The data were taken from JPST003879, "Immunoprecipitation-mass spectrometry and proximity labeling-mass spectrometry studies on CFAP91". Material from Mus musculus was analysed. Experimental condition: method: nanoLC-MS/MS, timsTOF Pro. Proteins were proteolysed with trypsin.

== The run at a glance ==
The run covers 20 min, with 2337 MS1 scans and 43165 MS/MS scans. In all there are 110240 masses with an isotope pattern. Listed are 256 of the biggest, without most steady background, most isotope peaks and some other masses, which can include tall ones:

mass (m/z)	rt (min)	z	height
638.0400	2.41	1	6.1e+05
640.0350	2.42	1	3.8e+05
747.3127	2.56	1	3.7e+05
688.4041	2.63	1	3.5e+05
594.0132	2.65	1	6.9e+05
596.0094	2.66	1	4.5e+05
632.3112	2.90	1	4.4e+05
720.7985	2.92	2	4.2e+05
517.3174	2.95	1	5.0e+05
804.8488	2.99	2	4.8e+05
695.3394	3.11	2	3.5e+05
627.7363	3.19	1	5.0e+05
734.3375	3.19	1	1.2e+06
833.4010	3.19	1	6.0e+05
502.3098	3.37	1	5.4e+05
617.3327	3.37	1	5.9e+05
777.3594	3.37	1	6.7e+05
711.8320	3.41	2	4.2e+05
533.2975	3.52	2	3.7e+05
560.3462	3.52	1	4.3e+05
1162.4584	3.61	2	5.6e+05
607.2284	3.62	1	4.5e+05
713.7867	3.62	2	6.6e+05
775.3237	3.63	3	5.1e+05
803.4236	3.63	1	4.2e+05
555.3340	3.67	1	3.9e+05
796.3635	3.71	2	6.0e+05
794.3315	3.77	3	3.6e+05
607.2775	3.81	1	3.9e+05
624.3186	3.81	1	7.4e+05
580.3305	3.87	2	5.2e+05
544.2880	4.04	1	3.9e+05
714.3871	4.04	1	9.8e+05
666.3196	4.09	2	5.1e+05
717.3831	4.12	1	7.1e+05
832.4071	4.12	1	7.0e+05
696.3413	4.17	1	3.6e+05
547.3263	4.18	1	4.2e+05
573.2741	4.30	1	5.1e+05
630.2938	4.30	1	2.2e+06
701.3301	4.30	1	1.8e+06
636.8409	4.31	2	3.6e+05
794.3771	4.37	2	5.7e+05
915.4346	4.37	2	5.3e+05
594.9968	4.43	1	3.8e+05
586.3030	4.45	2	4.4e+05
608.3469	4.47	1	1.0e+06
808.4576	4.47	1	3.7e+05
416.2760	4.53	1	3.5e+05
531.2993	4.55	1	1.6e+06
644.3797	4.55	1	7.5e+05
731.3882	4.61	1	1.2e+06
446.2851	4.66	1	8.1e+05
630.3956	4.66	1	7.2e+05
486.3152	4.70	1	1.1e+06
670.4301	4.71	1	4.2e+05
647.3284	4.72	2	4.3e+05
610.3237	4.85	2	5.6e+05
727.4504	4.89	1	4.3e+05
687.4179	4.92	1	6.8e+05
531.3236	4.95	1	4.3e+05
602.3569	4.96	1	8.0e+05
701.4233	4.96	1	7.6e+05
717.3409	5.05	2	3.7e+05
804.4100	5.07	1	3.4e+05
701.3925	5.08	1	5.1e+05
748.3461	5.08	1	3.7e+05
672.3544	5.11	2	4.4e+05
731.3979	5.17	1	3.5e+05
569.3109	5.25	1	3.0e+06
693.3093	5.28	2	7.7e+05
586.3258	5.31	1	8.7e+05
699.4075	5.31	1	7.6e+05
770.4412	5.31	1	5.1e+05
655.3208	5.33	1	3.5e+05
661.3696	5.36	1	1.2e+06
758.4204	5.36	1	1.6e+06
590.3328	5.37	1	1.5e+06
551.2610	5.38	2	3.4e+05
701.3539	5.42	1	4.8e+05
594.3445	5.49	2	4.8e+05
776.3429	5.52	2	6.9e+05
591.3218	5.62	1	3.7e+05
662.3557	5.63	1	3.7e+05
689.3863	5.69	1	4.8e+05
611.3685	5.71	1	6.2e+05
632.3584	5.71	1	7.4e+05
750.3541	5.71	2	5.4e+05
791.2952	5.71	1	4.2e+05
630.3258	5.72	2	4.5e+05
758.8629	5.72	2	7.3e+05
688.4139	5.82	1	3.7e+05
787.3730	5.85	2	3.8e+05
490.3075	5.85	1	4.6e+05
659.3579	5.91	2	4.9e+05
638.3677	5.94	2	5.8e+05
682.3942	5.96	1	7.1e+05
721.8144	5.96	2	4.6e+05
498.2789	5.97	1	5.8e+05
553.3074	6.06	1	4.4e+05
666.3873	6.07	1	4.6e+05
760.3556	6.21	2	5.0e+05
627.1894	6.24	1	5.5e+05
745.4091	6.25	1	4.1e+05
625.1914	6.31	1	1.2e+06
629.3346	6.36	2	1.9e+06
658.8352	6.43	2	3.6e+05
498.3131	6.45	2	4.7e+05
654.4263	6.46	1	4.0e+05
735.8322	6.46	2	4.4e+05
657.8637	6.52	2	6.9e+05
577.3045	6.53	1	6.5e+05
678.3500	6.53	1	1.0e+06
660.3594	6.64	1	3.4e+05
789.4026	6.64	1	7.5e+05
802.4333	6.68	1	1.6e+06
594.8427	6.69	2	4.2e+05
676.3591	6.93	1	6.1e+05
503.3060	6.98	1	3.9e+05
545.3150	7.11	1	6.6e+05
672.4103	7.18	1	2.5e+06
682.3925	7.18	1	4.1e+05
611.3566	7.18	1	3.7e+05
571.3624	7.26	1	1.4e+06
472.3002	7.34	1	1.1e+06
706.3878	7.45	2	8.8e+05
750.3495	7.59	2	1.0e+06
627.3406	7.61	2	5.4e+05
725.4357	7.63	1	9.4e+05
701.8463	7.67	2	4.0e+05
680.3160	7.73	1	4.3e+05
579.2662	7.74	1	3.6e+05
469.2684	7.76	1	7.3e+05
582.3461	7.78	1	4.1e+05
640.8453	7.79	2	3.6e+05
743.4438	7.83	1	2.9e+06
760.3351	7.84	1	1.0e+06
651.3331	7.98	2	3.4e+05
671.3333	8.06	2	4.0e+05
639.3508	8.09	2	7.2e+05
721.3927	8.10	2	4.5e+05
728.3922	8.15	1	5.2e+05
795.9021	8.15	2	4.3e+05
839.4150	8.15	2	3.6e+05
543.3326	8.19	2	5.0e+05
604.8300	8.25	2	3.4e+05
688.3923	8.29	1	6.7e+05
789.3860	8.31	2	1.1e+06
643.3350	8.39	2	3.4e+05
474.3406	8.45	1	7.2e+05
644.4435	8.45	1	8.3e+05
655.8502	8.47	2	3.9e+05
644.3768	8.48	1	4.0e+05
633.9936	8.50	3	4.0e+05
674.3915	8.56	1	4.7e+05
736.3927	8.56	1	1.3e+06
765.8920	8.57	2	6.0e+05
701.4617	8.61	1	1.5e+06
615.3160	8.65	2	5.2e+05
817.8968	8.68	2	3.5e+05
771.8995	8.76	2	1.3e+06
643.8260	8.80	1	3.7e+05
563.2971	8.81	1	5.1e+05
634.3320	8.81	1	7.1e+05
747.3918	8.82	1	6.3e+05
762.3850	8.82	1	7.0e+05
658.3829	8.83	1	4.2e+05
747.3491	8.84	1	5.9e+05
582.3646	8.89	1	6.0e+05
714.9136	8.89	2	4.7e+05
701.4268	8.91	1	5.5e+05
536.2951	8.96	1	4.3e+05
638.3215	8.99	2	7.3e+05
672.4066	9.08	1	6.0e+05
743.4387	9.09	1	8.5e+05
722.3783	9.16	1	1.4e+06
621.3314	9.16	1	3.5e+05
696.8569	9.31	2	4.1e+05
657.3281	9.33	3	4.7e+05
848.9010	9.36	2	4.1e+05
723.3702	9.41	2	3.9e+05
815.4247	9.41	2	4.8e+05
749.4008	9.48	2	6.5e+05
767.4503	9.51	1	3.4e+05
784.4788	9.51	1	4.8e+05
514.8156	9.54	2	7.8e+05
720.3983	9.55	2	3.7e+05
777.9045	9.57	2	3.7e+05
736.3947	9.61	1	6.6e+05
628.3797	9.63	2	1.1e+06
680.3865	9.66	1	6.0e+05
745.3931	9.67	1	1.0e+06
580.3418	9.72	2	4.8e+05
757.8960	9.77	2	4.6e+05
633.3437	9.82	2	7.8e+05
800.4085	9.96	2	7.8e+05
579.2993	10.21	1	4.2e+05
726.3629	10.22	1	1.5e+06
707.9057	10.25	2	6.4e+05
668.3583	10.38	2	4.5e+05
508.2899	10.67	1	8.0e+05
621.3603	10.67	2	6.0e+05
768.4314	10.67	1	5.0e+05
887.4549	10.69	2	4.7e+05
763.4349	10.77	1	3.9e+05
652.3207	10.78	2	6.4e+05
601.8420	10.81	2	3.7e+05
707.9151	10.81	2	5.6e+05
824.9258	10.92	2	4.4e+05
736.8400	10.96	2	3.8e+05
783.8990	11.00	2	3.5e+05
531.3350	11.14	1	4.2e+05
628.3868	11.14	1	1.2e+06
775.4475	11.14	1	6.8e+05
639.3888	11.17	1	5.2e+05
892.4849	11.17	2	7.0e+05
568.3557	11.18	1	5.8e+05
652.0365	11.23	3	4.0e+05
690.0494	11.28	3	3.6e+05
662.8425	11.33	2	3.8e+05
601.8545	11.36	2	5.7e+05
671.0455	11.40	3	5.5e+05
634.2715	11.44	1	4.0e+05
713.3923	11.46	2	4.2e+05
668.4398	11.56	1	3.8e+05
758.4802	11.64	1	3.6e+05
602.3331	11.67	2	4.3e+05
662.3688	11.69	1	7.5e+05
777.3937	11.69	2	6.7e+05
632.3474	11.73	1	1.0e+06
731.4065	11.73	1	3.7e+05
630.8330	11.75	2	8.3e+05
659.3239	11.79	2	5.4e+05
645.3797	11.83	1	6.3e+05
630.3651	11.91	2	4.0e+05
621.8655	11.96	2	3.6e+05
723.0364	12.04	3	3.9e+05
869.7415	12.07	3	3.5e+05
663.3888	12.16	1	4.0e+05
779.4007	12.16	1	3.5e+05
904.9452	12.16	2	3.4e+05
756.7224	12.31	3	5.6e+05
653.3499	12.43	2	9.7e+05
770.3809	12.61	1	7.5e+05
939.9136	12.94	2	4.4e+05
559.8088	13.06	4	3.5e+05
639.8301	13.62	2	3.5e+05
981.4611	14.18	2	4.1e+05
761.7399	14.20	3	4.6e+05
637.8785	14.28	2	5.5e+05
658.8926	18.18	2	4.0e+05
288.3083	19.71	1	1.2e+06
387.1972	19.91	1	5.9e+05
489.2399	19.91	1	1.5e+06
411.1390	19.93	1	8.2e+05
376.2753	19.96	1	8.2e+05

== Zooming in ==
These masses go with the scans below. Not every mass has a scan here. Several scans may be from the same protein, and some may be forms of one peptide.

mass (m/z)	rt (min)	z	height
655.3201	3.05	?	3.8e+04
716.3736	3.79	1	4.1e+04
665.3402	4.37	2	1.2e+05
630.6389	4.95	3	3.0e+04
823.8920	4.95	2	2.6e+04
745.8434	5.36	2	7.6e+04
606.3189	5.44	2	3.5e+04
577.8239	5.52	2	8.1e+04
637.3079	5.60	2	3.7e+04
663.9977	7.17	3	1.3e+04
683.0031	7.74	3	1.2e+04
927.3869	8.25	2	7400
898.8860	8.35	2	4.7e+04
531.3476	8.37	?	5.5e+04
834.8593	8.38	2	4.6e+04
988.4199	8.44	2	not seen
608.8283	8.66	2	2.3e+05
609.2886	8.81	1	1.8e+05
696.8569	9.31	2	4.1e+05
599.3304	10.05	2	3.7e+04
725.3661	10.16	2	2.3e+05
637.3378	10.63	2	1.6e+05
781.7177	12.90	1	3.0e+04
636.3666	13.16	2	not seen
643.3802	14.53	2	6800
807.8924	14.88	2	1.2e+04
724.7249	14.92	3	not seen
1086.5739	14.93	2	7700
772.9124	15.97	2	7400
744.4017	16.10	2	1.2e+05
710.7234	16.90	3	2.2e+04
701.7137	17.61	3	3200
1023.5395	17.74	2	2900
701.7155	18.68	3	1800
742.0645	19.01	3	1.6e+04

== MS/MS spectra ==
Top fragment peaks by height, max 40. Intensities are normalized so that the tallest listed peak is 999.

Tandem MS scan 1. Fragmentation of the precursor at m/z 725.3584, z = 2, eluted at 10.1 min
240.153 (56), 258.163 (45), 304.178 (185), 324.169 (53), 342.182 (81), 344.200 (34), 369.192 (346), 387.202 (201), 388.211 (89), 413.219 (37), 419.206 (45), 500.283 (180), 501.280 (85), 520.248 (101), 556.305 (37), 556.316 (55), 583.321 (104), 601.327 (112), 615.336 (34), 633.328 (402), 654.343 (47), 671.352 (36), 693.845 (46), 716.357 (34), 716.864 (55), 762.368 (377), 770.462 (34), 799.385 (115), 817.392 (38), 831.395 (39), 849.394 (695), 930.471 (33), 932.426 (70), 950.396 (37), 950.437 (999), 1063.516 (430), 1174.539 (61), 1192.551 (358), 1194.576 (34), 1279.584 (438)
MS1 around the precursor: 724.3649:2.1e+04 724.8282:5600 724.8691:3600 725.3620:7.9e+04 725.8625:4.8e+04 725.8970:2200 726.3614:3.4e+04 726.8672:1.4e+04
Identified fragments: 633.33 [y5] | 762.37 [y6] | 849.39 [y7] | 950.44 [y8] | 1063.52 [y9] | 1192.55 [y10] | 1279.58 [y11] | 601.33 [b5] | 817.39 [b7] | 930.47 [b8] | 831.40 [y7-H2O] | 932.43 [y8-H2O] | 1174.54 [y10-H2O] | 799.39 [b7-H2O] | 716.36 [precursor-H2O++] | 716.86 [precursor-H2O++ isotope]
Best candidate: [+57.0215]-ISELTSELTDER (confidence 0.80) or something else (confidence 0.20)

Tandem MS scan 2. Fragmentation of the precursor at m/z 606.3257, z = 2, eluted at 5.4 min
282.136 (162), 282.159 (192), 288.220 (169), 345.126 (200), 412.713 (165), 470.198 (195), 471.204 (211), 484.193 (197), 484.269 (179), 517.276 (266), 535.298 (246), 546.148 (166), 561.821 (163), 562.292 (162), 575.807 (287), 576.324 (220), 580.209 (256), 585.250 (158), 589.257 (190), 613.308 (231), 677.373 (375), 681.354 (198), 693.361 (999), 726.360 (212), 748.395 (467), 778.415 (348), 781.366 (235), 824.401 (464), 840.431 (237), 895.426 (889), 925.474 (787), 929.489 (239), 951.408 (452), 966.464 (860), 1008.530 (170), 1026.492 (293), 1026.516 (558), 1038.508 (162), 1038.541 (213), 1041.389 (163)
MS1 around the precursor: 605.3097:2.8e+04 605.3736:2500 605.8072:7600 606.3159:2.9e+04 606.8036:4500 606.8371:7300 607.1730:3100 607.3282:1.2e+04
Identified fragments: 576.32 [y6] | 677.37 [y7] | 778.42 [y8] | 925.47 [y9] | 1026.52 [y10] | 535.30 [b4] | 693.36 [b6] | 824.40 [b7] | 895.43 [b8] | 966.46 [b9] | 1008.53 [y10-H2O] | 517.28 [b4-H2O]
Best candidate: [+57.0215]-KTFTTGMAAVK (confidence 0.55) or K[+57.0215]TFTTGMAAVK (confidence 0.35)
Positional isomers that this scan does not fully resolve.

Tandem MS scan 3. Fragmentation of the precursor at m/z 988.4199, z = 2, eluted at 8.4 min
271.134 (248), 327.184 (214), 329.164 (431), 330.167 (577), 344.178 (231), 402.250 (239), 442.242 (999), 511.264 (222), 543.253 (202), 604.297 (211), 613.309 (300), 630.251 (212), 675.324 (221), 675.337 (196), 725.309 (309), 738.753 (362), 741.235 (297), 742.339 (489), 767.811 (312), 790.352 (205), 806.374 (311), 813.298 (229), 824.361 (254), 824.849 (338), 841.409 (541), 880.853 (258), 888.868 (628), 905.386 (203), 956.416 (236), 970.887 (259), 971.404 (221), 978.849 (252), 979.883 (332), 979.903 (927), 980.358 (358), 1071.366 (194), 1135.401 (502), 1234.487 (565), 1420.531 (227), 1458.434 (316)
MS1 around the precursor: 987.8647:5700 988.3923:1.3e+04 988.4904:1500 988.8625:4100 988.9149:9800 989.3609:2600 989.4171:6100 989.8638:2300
Identified fragments: 675.32 [y6] | 790.35 [y7] | 905.39 [y8] | 1234.49 [y11] | 767.81 [y14++] | 824.36 [y15++] | 888.87 [y16++] | 742.34 [b7] | 841.41 [b8] | 956.42 [b9] | 344.18 [y2-NH3] | 725.31 [b7-NH3] | 979.90 [precursor-NH3++]
Best candidate: [+57.0215]-AAEINGEVDDDDAGGEWR (confidence 0.45) or AAE[+57.0215]INGEVDDDDAGGEWR (confidence 0.10) or something else (confidence 0.45)
Positional isomers that this scan does not fully resolve.

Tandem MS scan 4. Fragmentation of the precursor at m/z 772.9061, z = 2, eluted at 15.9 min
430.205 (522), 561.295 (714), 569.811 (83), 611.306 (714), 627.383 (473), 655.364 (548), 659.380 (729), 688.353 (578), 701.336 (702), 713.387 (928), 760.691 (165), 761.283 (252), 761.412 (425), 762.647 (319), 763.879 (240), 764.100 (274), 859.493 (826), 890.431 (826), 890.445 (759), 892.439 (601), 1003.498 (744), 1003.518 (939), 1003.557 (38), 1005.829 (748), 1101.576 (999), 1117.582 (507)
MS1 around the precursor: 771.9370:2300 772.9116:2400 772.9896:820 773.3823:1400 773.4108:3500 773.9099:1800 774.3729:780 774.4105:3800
Identified fragments: 561.30 [y4] | 761.41 [y6] | 890.45 [y7] | 1003.52 [y8] | 655.36 [b6]
Best candidate: AVEELLESLD[+57.0215]LEK (confidence 0.20) or AVEELLESLDLE[+57.0215]K (confidence 0.15) or something else (confidence 0.65)
Positional isomers that this scan does not fully resolve.

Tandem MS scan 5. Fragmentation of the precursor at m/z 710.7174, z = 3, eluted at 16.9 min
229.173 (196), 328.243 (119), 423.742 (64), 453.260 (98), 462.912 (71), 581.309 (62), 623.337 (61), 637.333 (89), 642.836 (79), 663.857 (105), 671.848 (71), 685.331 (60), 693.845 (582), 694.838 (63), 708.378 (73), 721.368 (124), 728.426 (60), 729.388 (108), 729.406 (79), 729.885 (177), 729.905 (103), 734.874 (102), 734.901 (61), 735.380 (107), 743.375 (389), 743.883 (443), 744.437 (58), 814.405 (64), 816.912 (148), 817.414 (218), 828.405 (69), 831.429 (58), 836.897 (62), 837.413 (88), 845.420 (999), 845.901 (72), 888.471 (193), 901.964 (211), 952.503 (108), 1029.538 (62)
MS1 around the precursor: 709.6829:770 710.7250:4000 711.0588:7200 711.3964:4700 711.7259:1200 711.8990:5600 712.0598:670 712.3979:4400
Identified fragments: 708.38 [b6] | 845.42 [b7] | 1029.54 [b9] | 693.85 [b12++] | 743.38 [b13++] | 816.91 [b14++] | 901.96 [b16++] | 828.41 [b7-NH3] | 685.33 [b12-NH3++] | 734.87 [b13-NH3++] | 836.90 [b15-NH3++] | 735.38 [b13-NH3++ isotope] | 743.88 [b13++ isotope] | 817.41 [b14++ isotope]
Best candidate: TELHLNHLAENNVFGIVPL (confidence 0.90)

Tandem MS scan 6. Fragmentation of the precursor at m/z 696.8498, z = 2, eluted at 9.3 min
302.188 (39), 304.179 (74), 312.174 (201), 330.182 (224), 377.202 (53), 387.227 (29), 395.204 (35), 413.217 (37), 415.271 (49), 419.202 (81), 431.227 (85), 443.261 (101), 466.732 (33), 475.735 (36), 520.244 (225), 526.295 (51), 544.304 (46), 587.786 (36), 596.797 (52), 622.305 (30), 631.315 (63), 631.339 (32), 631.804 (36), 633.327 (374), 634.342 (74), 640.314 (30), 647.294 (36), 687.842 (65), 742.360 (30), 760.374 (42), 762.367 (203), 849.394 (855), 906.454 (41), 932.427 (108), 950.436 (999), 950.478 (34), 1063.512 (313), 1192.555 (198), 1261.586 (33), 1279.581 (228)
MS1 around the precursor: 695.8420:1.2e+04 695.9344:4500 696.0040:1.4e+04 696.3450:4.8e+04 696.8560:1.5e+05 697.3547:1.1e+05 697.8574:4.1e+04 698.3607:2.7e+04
Identified fragments: 520.24 [y4] | 633.33 [y5] | 762.37 [y6] | 849.39 [y7] | 950.44 [y8] | 475.74 [y8++] | 1063.51 [y9] | 1192.56 [y10] | 596.80 [y10++] | 1279.58 [y11] | 640.31 [y11++] | 443.26 [b4] | 544.30 [b5] | 631.34 [b6] | 760.37 [b7] | 932.43 [y8-H2O] | 587.79 [y10-H2O++] | 1261.59 [y11-H2O] | 631.32 [y11-H2O++] | 631.80 [y11-NH3++] | 526.30 [b5-H2O] | 742.36 [b7-H2O] | 687.84 [precursor-H2O++]
Best candidate: ISELTSELTDER (confidence 0.99)

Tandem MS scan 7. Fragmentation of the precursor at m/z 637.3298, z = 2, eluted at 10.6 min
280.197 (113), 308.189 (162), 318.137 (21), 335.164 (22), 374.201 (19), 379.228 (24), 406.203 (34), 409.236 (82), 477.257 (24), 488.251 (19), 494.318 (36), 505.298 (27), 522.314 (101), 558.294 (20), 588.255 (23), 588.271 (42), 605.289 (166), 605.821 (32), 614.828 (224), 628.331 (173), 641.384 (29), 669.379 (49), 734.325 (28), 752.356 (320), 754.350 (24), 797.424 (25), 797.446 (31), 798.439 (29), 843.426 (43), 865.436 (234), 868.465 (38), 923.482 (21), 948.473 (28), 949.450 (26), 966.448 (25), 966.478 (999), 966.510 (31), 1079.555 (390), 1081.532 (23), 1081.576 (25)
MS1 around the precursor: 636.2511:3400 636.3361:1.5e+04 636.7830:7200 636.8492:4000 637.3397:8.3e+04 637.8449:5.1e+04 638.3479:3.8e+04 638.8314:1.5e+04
Identified fragments: 605.29 [y5] | 752.36 [y6] | 865.44 [y7] | 966.48 [y8] | 1079.56 [y9] | 669.38 [b5] | 797.42 [b6] | 868.47 [b7] | 588.26 [y5-NH3] | 948.47 [y8-H2O] | 949.45 [y8-NH3] | 1081.53 [b9-H2O] | 628.33 [precursor-H2O++]
Best candidate: [+57.0215]-HLTLFQAAC[+57.0215]R (confidence 0.65) or H[+57.0215]LTLFQAAC[+57.0215]R (confidence 0.25)
Positional isomers that this scan does not fully resolve.

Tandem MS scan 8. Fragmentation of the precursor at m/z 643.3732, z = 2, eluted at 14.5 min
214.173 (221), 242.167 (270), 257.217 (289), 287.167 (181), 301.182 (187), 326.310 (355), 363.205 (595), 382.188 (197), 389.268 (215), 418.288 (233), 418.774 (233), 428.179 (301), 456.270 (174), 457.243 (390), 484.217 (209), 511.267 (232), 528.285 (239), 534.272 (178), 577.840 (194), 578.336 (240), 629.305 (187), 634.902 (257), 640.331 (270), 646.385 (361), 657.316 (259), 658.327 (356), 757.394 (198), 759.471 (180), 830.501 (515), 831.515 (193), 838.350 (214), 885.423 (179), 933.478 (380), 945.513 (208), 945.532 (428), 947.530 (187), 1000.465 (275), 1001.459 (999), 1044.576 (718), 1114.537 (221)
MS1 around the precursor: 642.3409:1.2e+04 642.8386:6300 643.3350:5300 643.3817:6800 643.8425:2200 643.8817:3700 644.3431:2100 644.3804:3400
Identified fragments: 646.39 [y5] | 759.47 [y6] | 830.50 [y7] | 945.53 [y8] | 1044.58 [y9] | 577.84 [y10-H2O++] | 578.34 [y10-H2O++ isotope]
Best candidate: LQVDALID[+57.0215]TIK (confidence 0.65) or something else (confidence 0.35)

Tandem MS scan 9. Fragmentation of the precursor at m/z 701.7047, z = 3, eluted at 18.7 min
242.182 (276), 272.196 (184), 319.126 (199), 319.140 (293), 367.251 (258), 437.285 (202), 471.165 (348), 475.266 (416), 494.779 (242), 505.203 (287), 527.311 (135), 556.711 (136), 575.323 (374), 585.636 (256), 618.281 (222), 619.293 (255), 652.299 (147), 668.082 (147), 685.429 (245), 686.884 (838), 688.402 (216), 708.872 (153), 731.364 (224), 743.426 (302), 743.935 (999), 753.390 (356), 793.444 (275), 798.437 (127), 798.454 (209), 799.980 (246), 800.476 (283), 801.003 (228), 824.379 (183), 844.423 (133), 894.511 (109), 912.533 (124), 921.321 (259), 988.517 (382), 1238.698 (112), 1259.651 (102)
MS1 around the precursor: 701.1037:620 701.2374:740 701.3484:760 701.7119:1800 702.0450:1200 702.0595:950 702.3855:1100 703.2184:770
Identified fragments: 575.32 [y7] | 688.40 [y8] | 988.52 [y10] | 1259.65 [y13] | 686.88 [y14++] | 743.43 [y15++] | 799.98 [y16++] | 618.28 [b4] | 731.36 [b5] | 844.42 [b6] | 800.48 [y16++ isotope]
Best candidate: [+57.0215]-TC[+57.0215]WLILASIYHLGAAGATK (confidence 0.35) or something else (confidence 0.65)

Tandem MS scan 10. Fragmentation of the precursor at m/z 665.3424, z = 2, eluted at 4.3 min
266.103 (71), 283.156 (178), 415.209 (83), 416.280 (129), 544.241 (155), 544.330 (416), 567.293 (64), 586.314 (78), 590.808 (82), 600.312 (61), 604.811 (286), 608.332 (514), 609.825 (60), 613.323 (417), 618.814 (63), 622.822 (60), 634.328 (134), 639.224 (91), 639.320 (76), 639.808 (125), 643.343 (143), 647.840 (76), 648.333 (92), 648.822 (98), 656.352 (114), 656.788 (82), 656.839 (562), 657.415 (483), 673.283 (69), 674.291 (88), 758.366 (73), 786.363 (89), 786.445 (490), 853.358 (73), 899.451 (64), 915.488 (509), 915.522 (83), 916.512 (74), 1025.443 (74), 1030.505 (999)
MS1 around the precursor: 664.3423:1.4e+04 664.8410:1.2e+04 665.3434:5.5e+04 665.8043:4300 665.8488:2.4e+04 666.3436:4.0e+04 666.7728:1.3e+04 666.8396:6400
Identified fragments: 544.33 [y4] | 657.42 [y5] | 786.45 [y6] | 915.49 [y7] | 1030.51 [y8] | 544.24 [b4] | 673.28 [b5] | 786.36 [b6] | 1025.44 [b8-NH3] | 758.37 [a6] | 656.84 [precursor-NH3++]
Best candidate: [+57.0215]-NKDEEIQQLR (confidence 0.55) or NK[+57.0215]DEEIQQLR (confidence 0.15) or something else (confidence 0.30)
Positional isomers that this scan does not fully resolve.

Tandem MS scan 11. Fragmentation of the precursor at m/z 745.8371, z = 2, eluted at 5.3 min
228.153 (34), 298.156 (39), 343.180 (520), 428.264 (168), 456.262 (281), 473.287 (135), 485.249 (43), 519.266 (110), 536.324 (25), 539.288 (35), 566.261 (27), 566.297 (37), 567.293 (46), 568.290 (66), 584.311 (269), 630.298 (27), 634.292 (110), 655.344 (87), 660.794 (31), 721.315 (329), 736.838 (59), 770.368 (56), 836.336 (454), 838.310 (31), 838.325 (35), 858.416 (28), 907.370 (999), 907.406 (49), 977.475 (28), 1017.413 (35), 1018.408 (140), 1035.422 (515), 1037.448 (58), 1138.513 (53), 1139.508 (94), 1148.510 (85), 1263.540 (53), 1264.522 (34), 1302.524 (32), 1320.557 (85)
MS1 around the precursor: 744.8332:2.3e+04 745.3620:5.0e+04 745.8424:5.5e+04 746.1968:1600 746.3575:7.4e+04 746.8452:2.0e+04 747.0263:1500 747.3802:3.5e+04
Identified fragments: 721.32 [y6] | 836.34 [y7] | 907.37 [y8] | 1035.42 [y9] | 1148.51 [y10] | 1263.54 [y11] | 1320.56 [y12] | 660.79 [y12++] | 584.31 [b5] | 655.34 [b6] | 770.37 [b7] | 1017.41 [y9-H2O] | 1018.41 [y9-NH3] | 566.30 [b5-H2O] | 736.84 [precursor-H2O++]
Best candidate: [+57.0215]-LGDLQADSDESQR (confidence 0.80) or something else (confidence 0.20)

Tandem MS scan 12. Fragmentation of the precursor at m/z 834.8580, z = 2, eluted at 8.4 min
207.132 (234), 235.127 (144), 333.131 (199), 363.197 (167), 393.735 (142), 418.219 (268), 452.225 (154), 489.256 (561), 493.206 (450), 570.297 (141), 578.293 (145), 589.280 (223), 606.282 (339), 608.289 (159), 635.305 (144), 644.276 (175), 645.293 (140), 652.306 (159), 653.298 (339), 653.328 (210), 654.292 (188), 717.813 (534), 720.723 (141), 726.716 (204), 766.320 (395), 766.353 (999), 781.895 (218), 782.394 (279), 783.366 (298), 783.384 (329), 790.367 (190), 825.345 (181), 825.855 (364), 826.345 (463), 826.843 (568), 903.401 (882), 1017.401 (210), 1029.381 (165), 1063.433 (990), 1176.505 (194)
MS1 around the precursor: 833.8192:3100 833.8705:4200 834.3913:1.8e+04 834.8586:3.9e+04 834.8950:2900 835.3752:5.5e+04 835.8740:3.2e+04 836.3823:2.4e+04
Identified fragments: 652.31 [y5] | 766.35 [y6] | 903.40 [y7] | 1063.43 [y8] | 1176.51 [y9] | 653.30 [y10++] | 717.81 [y11++] | 606.28 [b5] | 766.32 [b6] | 1017.40 [b8] | 644.28 [y10-H2O++] | 825.86 [precursor-H2O++] | 826.35 [precursor-NH3++] | 826.84 [precursor-NH3++ isotope]
Best candidate: SFEELC[+57.0215]HNYAQDR (confidence 0.99)

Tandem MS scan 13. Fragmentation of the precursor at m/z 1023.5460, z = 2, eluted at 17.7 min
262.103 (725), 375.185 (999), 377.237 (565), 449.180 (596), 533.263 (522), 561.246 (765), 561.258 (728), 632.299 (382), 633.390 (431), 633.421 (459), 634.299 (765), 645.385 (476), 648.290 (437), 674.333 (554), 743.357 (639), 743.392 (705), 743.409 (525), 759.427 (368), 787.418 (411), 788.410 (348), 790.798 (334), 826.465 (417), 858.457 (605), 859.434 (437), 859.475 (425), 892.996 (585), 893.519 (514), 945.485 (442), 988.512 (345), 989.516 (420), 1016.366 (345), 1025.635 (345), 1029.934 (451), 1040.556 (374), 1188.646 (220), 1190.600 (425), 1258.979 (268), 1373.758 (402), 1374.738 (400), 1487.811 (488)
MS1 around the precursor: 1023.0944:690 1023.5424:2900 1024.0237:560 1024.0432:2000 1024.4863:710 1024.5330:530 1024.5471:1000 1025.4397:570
Identified fragments: 988.51 [y10] | 1188.65 [y12] | 893.00 [y17++] | 561.25 [b4] | 674.33 [b5] | 787.42 [b6] | 858.46 [b7] | 945.49 [b8] | 1040.56 [b9-H2O] | 989.52 [y10 isotope]
Best candidate: TC[+57.0215]WLILASIYHLGAAGATK (confidence 0.90)

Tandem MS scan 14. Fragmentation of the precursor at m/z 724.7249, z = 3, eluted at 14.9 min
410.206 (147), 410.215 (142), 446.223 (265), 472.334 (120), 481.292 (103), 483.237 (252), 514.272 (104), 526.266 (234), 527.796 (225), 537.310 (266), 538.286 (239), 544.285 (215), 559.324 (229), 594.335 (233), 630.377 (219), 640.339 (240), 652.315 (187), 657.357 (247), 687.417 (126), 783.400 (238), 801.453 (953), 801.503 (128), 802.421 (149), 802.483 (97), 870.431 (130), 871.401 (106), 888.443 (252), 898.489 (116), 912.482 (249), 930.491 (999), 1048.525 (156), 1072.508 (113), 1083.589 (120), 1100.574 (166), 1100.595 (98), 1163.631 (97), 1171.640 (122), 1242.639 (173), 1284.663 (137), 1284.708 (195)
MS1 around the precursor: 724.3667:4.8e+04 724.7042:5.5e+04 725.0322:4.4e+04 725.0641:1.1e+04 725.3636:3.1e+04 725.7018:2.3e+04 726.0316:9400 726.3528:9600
Identified fragments: 687.42 [y6] | 801.45 [y8] | 930.49 [y9] | 1100.60 [y11] | 1171.64 [y12] | 1284.71 [y13] | 657.36 [b7] | 888.44 [b10] | 912.48 [y9-H2O] | 1083.59 [y11-NH3] | 526.27 [b6-H2O] | 783.40 [b9-H2O] | 870.43 [b10-H2O]
Best candidate: [+57.0215]-AGSATVLSGSIAGLEGGSQLALR (confidence 0.30) or something else (confidence 0.70)

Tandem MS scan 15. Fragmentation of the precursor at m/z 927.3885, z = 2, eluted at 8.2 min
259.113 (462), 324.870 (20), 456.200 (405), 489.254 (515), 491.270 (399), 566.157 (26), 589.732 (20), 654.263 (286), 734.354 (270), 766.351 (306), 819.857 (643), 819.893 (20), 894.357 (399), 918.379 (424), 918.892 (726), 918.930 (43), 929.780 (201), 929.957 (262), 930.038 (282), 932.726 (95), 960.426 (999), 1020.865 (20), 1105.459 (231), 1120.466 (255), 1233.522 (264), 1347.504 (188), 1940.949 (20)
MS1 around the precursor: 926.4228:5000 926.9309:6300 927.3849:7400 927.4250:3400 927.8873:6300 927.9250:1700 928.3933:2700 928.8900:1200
Identified fragments: 766.35 [y6] | 960.43 [y7] | 1120.47 [y8] | 1233.52 [y9] | 819.86 [y12++] | 894.36 [b8] | 918.38 [precursor-H2O++] | 918.89 [precursor-NH3++]
Best candidate: GASFEELC[+57.0215]H[+57.0215]NYAQDR (confidence 0.40) or something else (confidence 0.60)

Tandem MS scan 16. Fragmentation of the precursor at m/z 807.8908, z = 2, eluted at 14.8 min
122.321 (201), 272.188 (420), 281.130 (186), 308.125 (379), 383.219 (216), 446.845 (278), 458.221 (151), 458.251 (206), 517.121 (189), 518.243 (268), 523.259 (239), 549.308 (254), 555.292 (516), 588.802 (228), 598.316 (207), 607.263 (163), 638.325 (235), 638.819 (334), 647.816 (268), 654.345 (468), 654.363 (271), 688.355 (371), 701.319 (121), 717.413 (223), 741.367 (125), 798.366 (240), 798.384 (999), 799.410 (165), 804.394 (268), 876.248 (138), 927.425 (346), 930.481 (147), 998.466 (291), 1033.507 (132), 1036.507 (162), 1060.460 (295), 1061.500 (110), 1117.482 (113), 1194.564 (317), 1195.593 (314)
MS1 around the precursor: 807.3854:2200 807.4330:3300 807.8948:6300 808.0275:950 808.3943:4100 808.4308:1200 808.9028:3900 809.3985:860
Identified fragments: 555.29 [y5] | 741.37 [y6] | 798.38 [y7] | 927.43 [y8] | 998.47 [y9] | 654.35 [y12++] | 518.24 [b4] | 688.36 [b6] | 588.80 [y11-H2O++]
Best candidate: C[+57.0215]FLPVAEGWPGEPR (confidence 0.98)

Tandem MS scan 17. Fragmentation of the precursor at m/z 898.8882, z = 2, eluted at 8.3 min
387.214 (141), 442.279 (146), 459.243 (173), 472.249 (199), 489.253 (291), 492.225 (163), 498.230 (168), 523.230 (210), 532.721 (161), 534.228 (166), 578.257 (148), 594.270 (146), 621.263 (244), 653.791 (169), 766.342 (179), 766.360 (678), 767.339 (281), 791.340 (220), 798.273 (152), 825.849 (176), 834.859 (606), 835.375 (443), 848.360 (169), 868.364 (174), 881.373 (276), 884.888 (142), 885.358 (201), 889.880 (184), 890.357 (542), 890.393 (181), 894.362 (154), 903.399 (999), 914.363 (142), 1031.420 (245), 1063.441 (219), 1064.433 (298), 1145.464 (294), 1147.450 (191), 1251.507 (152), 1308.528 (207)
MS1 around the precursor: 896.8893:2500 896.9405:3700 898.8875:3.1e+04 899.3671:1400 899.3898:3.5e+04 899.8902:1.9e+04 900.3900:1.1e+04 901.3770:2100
Against scan 12, the neutral mass is about 128.06 Da heavier. The two peak together, so the shorter may have broken off the longer in the ion source. Recurring here: that scan's y6, y7 and y8. Moved by the same mass: that scan's b6 to 894.36 (b8 here), b8 to 1145.46 (b10 here).
Identified fragments: 766.34 [y6] | 903.40 [y7] | 1063.44 [y8] | 791.34 [y12++] | 834.86 [y13++] | 621.26 [b6] | 894.36 [b8] | 1031.42 [b9] | 1145.46 [b10] | 1308.53 [b11] | 825.85 [y13-H2O++] | 889.88 [precursor-H2O++] | 890.36 [precursor-NH3++]
Best candidate: GASFEELC[+57.0215]HNYAQDR (confidence 0.99)

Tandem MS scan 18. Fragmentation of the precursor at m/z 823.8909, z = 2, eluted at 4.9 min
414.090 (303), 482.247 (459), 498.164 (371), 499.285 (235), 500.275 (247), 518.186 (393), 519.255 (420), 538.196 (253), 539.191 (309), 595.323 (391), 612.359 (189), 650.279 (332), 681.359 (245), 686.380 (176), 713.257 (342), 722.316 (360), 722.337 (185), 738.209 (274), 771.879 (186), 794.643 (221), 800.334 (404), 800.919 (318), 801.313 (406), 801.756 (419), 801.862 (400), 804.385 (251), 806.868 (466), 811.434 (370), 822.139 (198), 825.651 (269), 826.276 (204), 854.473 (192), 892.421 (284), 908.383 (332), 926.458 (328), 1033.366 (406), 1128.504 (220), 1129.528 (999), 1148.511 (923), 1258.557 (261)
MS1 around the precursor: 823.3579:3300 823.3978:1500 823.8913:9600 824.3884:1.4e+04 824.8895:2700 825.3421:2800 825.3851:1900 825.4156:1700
Identified fragments: 519.26 [y4] | 1148.51 [y10] | 811.43 [b7] | 926.46 [b8] | 595.32 [b5-NH3]
Best candidate: [+57.0215]-RLGDLQADSDESQR (confidence 0.15) or RLGD[+57.0215]LQADSDESQR (confidence 0.10) or something else (confidence 0.75)
Positional isomers that this scan does not fully resolve.

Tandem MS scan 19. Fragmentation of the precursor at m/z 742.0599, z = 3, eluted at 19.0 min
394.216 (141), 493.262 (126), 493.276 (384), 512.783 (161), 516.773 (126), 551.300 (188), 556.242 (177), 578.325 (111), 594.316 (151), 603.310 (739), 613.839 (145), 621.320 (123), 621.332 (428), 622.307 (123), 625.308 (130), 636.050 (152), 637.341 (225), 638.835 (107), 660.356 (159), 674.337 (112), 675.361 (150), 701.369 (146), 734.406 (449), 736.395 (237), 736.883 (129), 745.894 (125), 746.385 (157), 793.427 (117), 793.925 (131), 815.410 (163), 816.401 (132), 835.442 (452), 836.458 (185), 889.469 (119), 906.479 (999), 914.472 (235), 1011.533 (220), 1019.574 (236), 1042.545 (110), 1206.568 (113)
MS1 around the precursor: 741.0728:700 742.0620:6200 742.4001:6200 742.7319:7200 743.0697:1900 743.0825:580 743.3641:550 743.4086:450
Identified fragments: 493.26 [y5] | 621.32 [y7] | 734.41 [y8] | 835.44 [y9] | 906.48 [y10] | 1019.57 [y11] | 1011.53 [y19++] | 815.41 [b7] | 914.47 [b8] | 1042.55 [b9] | 603.31 [b10++] | 745.89 [b13++] | 889.47 [y10-NH3] | 736.88 [b13-H2O++] | 793.43 [b14-H2O++] | 793.93 [b14-NH3++] | 736.40 [precursor-NH3+++]
Best candidate: TTSFQHLVQYLATIAGTSGTK (confidence 0.99)

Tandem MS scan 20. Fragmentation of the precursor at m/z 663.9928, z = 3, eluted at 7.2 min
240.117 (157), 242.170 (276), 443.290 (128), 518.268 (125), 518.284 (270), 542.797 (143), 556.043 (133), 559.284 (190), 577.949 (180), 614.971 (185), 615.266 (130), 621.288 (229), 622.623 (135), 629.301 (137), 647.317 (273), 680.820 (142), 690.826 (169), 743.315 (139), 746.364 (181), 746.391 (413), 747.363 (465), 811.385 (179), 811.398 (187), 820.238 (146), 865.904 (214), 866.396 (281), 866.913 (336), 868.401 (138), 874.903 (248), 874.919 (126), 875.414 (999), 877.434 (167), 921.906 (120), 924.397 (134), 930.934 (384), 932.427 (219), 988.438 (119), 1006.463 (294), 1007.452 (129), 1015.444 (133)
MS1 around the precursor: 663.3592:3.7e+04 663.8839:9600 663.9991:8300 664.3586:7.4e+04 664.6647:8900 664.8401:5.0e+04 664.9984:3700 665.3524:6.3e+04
Identified fragments: 518.27 [y4] | 647.32 [y5] | 746.39 [y6] | 875.41 [y7] | 1006.46 [y8] | 746.36 [y12++] | 874.90 [y14++] | 629.30 [y5-H2O] | 988.44 [y8-H2O] | 680.82 [y11-H2O++] | 865.90 [y14-H2O++] | 866.40 [y14-NH3++]
Best candidate: LQQELEDKMEVEQQSR (confidence 0.90)

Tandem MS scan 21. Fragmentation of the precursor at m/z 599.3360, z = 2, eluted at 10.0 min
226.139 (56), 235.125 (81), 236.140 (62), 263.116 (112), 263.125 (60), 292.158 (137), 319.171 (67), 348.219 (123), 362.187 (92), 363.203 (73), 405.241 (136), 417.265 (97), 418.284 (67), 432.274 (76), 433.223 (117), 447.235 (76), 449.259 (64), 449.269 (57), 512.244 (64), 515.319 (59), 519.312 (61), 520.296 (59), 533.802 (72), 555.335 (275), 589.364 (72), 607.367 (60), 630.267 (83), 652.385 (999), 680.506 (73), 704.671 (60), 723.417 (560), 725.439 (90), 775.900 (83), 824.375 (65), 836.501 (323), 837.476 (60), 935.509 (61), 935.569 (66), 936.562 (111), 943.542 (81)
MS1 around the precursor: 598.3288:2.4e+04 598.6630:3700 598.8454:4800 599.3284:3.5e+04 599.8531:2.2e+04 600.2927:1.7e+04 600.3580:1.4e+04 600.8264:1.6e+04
Identified fragments: 652.39 [y5] | 723.42 [y6] | 836.50 [y7] | 935.57 [y8]
Best candidate: FDVLAPH[+57.0215]LTK (confidence 0.70) or something else (confidence 0.30)

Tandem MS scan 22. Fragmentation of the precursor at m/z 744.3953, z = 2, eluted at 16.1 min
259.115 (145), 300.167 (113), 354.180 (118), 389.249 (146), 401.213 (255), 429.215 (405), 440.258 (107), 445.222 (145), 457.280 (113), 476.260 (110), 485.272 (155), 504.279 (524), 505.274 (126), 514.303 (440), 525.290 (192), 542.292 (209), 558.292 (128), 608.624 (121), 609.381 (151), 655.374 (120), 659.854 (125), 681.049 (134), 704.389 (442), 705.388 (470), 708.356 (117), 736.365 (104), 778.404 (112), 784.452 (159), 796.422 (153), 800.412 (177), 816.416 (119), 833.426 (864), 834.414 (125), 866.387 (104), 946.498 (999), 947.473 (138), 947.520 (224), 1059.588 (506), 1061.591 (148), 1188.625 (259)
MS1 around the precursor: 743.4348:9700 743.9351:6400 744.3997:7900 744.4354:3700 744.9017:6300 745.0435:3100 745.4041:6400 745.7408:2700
Identified fragments: 704.39 [y6] | 833.43 [y7] | 946.50 [y8] | 1059.59 [y9] | 1188.63 [y10] | 542.29 [b5] | 655.37 [b6]
Best candidate: AVEELLESLDLEK (confidence 0.90)

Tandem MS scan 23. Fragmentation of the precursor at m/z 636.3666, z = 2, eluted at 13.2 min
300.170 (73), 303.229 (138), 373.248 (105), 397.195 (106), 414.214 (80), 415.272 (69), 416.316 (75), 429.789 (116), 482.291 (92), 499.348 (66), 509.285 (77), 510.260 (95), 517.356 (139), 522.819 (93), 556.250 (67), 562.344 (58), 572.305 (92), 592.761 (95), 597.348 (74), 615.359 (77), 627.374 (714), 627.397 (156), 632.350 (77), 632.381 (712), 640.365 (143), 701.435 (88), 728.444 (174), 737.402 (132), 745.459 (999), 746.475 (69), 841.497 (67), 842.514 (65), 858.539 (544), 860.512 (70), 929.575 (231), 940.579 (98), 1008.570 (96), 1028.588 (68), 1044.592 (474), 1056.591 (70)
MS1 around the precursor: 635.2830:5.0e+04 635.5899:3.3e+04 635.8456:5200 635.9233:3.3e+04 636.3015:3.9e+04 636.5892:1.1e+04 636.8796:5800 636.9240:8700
Identified fragments: 632.38 [y5] | 745.46 [y6] | 858.54 [y7] | 929.58 [y8] | 1044.59 [y9] | 640.37 [b6] | 728.44 [y6-NH3] | 510.26 [b5-NH3] | 627.37 [precursor-H2O++]
Best candidate: QVDALIDTIKR (confidence 0.99)

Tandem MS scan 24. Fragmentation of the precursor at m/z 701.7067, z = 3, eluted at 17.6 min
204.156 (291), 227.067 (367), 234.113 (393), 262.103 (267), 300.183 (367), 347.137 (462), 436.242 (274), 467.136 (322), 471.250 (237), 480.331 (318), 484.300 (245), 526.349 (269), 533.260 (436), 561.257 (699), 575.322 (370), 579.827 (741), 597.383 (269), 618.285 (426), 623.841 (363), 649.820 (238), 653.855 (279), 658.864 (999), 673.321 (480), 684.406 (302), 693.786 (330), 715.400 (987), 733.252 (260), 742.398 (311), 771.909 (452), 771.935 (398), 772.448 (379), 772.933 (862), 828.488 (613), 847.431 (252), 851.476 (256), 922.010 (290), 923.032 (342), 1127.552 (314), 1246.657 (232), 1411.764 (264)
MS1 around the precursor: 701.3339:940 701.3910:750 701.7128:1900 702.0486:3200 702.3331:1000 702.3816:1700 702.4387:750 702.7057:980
Identified fragments: 575.32 [y7] | 579.83 [y11++] | 658.86 [y13++] | 715.40 [y14++] | 771.94 [y15++] | 828.49 [y16++] | 561.26 [b4] | 1411.76 [y14-H2O] | 533.26 [a4] | 526.35 [int WLIL]
Best candidate: TC[+57.0215]WLILASIYH[+57.0215]LGAAGATK (confidence 0.35) or something else (confidence 0.65)

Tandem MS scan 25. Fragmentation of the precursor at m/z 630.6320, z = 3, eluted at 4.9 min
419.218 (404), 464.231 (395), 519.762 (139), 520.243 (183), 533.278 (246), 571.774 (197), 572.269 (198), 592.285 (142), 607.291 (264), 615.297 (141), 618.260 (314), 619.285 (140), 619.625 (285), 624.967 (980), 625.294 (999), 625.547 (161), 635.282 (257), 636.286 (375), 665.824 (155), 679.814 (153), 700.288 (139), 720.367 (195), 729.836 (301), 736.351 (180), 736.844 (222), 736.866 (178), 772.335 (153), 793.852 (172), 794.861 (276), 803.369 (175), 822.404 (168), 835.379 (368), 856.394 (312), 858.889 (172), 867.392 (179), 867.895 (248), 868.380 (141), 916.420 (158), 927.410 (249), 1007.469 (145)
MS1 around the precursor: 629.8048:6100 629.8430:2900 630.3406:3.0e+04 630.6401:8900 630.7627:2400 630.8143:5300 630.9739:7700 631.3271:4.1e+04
Identified fragments: 533.28 [y4] | 856.39 [y6] | 927.41 [y7] | 571.77 [y9++] | 736.35 [y12++] | 793.85 [y13++] | 867.39 [y14++] | 635.28 [b5] | 835.38 [b7] | 858.89 [y14-NH3++] | 618.26 [b5-NH3] | 867.90 [y14++ isotope]
Best candidate: RFDSELSQAH[+57.0215]EETQR (confidence 0.45) or RFDSELSQAHE[+57.0215]ETQR (confidence 0.15) or something else (confidence 0.40)
Positional isomers that this scan does not fully resolve.

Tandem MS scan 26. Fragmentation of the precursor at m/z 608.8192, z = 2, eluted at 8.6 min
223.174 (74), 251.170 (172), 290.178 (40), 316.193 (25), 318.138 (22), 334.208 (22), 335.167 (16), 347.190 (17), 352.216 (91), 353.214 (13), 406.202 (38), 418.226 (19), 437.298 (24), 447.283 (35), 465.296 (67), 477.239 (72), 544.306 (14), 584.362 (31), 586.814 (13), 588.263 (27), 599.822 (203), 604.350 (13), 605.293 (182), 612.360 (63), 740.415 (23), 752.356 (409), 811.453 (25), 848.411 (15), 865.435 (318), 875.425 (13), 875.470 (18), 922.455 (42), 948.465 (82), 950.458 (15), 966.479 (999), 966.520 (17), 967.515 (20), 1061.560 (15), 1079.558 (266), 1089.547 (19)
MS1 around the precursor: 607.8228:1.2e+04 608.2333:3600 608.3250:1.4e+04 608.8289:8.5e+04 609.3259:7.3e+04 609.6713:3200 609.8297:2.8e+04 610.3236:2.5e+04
Identified fragments: 605.29 [y5] | 752.36 [y6] | 865.44 [y7] | 966.48 [y8] | 1079.56 [y9] | 612.36 [b5] | 740.42 [b6] | 811.45 [b7] | 588.26 [y5-NH3] | 848.41 [y7-NH3] | 948.47 [y8-H2O] | 1061.56 [y9-H2O] | 447.28 [b4-H2O] | 584.36 [a5] | 599.82 [precursor-H2O++]
Best candidate: HLTLFQAAC[+57.0215]R (confidence 0.99)

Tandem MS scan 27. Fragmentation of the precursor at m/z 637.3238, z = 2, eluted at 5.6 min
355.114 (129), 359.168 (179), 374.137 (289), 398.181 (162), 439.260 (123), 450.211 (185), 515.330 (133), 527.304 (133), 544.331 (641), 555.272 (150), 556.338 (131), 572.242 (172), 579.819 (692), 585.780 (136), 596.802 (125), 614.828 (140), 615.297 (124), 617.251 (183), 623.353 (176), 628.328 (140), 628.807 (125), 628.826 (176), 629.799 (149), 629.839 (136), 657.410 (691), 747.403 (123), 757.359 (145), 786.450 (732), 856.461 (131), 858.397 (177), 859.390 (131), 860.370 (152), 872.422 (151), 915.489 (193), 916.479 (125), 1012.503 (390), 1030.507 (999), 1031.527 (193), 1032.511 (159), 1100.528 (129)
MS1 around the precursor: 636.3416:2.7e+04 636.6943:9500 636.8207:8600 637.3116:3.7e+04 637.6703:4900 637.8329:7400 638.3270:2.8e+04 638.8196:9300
Identified fragments: 544.33 [y4] | 657.41 [y5] | 786.45 [y6] | 915.49 [y7] | 1030.51 [y8] | 579.82 [y9++] | 617.25 [b5] | 858.40 [b7] | 527.30 [y4-NH3] | 1012.50 [y8-H2O] | 628.33 [precursor-H2O++] | 628.81 [precursor-NH3++] | 628.83 [precursor-H2O++ isotope]
Best candidate: N[+0.9840]KDEEIQQLR (confidence 0.98)

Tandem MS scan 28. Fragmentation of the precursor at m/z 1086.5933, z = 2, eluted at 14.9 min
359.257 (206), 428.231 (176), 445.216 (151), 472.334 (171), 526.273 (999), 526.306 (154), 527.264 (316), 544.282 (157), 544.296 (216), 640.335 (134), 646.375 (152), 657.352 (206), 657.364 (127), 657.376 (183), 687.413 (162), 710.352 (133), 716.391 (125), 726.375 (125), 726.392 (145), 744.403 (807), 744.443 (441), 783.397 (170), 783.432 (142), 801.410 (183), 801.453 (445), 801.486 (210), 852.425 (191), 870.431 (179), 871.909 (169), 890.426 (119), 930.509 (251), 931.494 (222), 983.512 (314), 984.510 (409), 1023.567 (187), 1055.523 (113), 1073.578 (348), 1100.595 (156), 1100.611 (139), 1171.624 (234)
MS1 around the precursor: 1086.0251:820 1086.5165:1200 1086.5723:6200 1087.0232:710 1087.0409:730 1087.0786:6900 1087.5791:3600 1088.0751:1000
Identified fragments: 687.41 [y6] | 744.44 [y7] | 801.45 [y8] | 930.51 [y9] | 1100.61 [y11] | 1171.62 [y12] | 544.28 [b6] | 657.35 [b7] | 744.40 [b8] | 801.41 [b9] | 783.43 [y8-H2O] | 726.38 [b8-H2O] | 783.40 [b9-H2O] | 870.43 [b10-H2O] | 983.51 [b11-H2O] | 716.39 [a8]
Best candidate: [+57.0215]-AGSATVLSGSIAGLEGGSQLALR (confidence 0.35) or something else (confidence 0.65)

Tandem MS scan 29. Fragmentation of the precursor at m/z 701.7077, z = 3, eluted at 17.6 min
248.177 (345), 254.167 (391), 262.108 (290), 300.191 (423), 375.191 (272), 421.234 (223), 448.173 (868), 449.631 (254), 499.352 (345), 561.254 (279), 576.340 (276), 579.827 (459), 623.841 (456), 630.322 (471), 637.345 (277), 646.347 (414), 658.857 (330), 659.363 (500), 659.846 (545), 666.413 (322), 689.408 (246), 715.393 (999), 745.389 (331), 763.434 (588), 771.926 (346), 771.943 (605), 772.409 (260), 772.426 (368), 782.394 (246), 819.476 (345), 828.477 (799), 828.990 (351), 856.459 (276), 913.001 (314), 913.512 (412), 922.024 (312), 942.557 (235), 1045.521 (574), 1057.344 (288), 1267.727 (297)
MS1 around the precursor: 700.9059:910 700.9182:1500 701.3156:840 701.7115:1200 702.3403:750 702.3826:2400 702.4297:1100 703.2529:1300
Identified fragments: 579.83 [y11++] | 658.86 [y13++] | 715.39 [y14++] | 771.94 [y15++] | 828.48 [y16++] | 448.17 [b3] | 561.25 [b4] | 763.43 [y15-NH3++] | 819.48 [y16-H2O++] | 913.00 [y17-NH3++] | 659.36 [y13++ isotope]
Best candidate: TC[+57.0215]WLILASIYH[+57.0215]LGAAGATK (confidence 0.35) or something else (confidence 0.65)

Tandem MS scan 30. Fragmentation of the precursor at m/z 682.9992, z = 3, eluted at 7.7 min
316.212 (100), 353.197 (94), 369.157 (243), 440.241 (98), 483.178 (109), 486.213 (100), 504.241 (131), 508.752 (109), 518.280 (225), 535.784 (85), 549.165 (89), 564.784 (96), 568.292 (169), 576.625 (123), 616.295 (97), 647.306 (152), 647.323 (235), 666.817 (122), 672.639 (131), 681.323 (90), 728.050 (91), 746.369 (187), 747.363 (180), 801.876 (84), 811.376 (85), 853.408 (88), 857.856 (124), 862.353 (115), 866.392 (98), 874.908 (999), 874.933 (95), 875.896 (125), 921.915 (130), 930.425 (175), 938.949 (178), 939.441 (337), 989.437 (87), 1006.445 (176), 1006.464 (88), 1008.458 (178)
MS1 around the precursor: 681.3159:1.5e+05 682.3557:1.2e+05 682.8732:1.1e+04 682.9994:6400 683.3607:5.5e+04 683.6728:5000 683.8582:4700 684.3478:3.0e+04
Identified fragments: 647.31 [y5] | 746.37 [y6] | 1006.46 [y8] | 874.91 [y14++] | 938.95 [y15++] | 989.44 [y8-NH3] | 616.30 [y10-H2O++] | 801.88 [y13-H2O++] | 866.39 [y14-NH3++] | 930.43 [y15-NH3++]
Best candidate: [+57.0215]-LQQELEDKMEVEQQSR (confidence 0.40) or something else (confidence 0.60)

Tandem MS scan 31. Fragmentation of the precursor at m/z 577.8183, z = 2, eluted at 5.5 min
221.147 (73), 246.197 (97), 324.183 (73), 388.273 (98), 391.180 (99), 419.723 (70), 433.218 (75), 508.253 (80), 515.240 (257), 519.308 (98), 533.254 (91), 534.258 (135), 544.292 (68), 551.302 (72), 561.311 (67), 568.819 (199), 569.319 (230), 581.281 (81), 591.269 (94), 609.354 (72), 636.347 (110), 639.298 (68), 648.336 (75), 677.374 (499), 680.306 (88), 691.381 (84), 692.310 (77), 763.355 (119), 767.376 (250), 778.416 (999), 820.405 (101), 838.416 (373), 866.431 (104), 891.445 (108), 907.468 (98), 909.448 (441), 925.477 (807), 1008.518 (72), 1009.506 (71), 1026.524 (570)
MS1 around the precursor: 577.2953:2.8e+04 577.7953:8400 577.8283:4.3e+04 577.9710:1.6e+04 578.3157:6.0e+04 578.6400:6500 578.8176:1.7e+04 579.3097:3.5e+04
Identified fragments: 677.37 [y7] | 778.42 [y8] | 925.48 [y9] | 1026.52 [y10] | 636.35 [b6] | 767.38 [b7] | 838.42 [b8] | 909.45 [b9] | 1008.52 [b10] | 907.47 [y9-H2O] | 1009.51 [y10-NH3] | 561.31 [b5-H2O] | 820.41 [b8-H2O] | 891.45 [b9-H2O] | 568.82 [precursor-H2O++] | 569.32 [precursor-H2O++ isotope]
Best candidate: KTFTTGMAAVK (confidence 0.99)

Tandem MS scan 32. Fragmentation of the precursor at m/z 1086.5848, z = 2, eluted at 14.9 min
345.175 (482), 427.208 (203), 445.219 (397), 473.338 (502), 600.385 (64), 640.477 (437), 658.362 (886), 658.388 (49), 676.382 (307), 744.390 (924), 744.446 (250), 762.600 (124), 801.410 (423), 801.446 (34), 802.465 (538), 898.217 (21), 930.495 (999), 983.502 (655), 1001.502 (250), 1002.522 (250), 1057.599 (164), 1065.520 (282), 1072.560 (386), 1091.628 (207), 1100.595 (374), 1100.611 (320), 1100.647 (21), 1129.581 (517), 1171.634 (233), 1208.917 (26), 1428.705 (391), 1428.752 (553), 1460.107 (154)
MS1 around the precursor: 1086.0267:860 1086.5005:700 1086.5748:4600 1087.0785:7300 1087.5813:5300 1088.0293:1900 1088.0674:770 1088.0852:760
Identified fragments: 600.39 [y5] | 744.45 [y7] | 801.45 [y8] | 930.50 [y9] | 1100.61 [y11] | 1171.63 [y12] | 744.39 [b8] | 801.41 [b9] | 1072.56 [b12] | 1129.58 [b13] | 1428.75 [b16] | 983.50 [b11-H2O] | 345.18 [int LSGS]
Best candidate: [+57.0215]-AGSATVLSGSIAGLEGGSQLALR (confidence 0.30) or something else (confidence 0.70)

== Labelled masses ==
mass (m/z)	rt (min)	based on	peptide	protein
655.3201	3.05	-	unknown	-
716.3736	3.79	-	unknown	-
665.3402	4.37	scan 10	[+57.0215]-NKDEEIQQLR (uncertain)	Myo18a, if the peptide is right
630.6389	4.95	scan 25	RFDSELSQAH[+57.0215]EETQR (only a guess)	Myo18a, if the peptide is right
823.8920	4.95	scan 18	[+57.0215]-RLGDLQADSDESQR (only a guess)	Myo18a, if the peptide is right
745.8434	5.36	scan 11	[+57.0215]-LGDLQADSDESQR (uncertain)	Myo18a, if the peptide is right
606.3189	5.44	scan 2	[+57.0215]-KTFTTGMAAVK (site uncertain)	Myo18a
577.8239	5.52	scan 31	KTFTTGMAAVK	Myo18a
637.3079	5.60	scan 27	N[+0.9840]KDEEIQQLR	Myo18a
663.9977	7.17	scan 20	LQQELEDKMEVEQQSR	Myo18a
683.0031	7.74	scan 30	[+57.0215]-LQQELEDKMEVEQQSR (only a guess)	Myo18a, if the peptide is right
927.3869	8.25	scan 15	GASFEELC[+57.0215]H[+57.0215]NYAQDR (only a guess)	Myo18a, if the peptide is right
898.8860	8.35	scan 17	GASFEELC[+57.0215]HNYAQDR	Myo18a
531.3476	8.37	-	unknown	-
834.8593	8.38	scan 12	SFEELC[+57.0215]HNYAQDR	Myo18a
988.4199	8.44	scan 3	[+57.0215]-AAEINGEVDDDDAGGEWR (only a guess)	Myo18a, if the peptide is right
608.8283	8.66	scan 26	HLTLFQAAC[+57.0215]R	Myo18a
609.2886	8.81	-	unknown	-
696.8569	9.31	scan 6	ISELTSELTDER	Myo18a
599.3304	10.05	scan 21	FDVLAPH[+57.0215]LTK (uncertain)	Myo18a, if the peptide is right
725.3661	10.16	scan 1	[+57.0215]-ISELTSELTDER (uncertain)	Myo18a, if the peptide is right
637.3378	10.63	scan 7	[+57.0215]-HLTLFQAAC[+57.0215]R (site uncertain)	Myo18a
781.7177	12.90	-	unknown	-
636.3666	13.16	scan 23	QVDALIDTIKR	Myo18a
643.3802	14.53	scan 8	LQVDALID[+57.0215]TIK (uncertain)	Myo18a, if the peptide is right
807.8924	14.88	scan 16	C[+57.0215]FLPVAEGWPGEPR	Myo18a
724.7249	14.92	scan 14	[+57.0215]-AGSATVLSGSIAGLEGGSQLALR (only a guess)	Myo18a, if the peptide is right
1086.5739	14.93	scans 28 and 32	[+57.0215]-AGSATVLSGSIAGLEGGSQLALR (only a guess)	Myo18a, if the peptide is right
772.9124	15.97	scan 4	AVEELLESLD[+57.0215]LEK (only a guess)	Myo18a, if the peptide is right
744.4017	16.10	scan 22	AVEELLESLDLEK	Myo18a
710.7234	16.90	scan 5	TELHLNHLAENNVFGIVPL	Myo18a
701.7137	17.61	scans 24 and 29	TC[+57.0215]WLILASIYH[+57.0215]LGAAGATK (only a guess)	Myo18a, if the peptide is right
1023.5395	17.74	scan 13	TC[+57.0215]WLILASIYHLGAAGATK	Myo18a
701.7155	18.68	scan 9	[+57.0215]-TC[+57.0215]WLILASIYHLGAAGATK (only a guess)	Myo18a, if the peptide is right
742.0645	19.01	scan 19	TTSFQHLVQYLATIAGTSGTK	Myo18a

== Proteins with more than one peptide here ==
- Scans 2, 5, 6, 7, 12, 13, 16, 17, 19, 20, 22, 23, 26, 27 and 31: 13 peptides of Unconventional myosin-XVIIIa (Myo18a, Q9JMH9). These scans cover residues 505-525, 611-629, 661-679, 802-816, 1003-1013, 1024-1034, 1042-1055, 1144-1156, 1187-1196, 1254-1263, 1287-1298 and 1385-1400 of its 2050 residues. Scans 1, 3, 4, 8, 9, 10, 11, 14, 15, 18, 21, 24, 25, 28, 29, 30 and 32 may belong here too.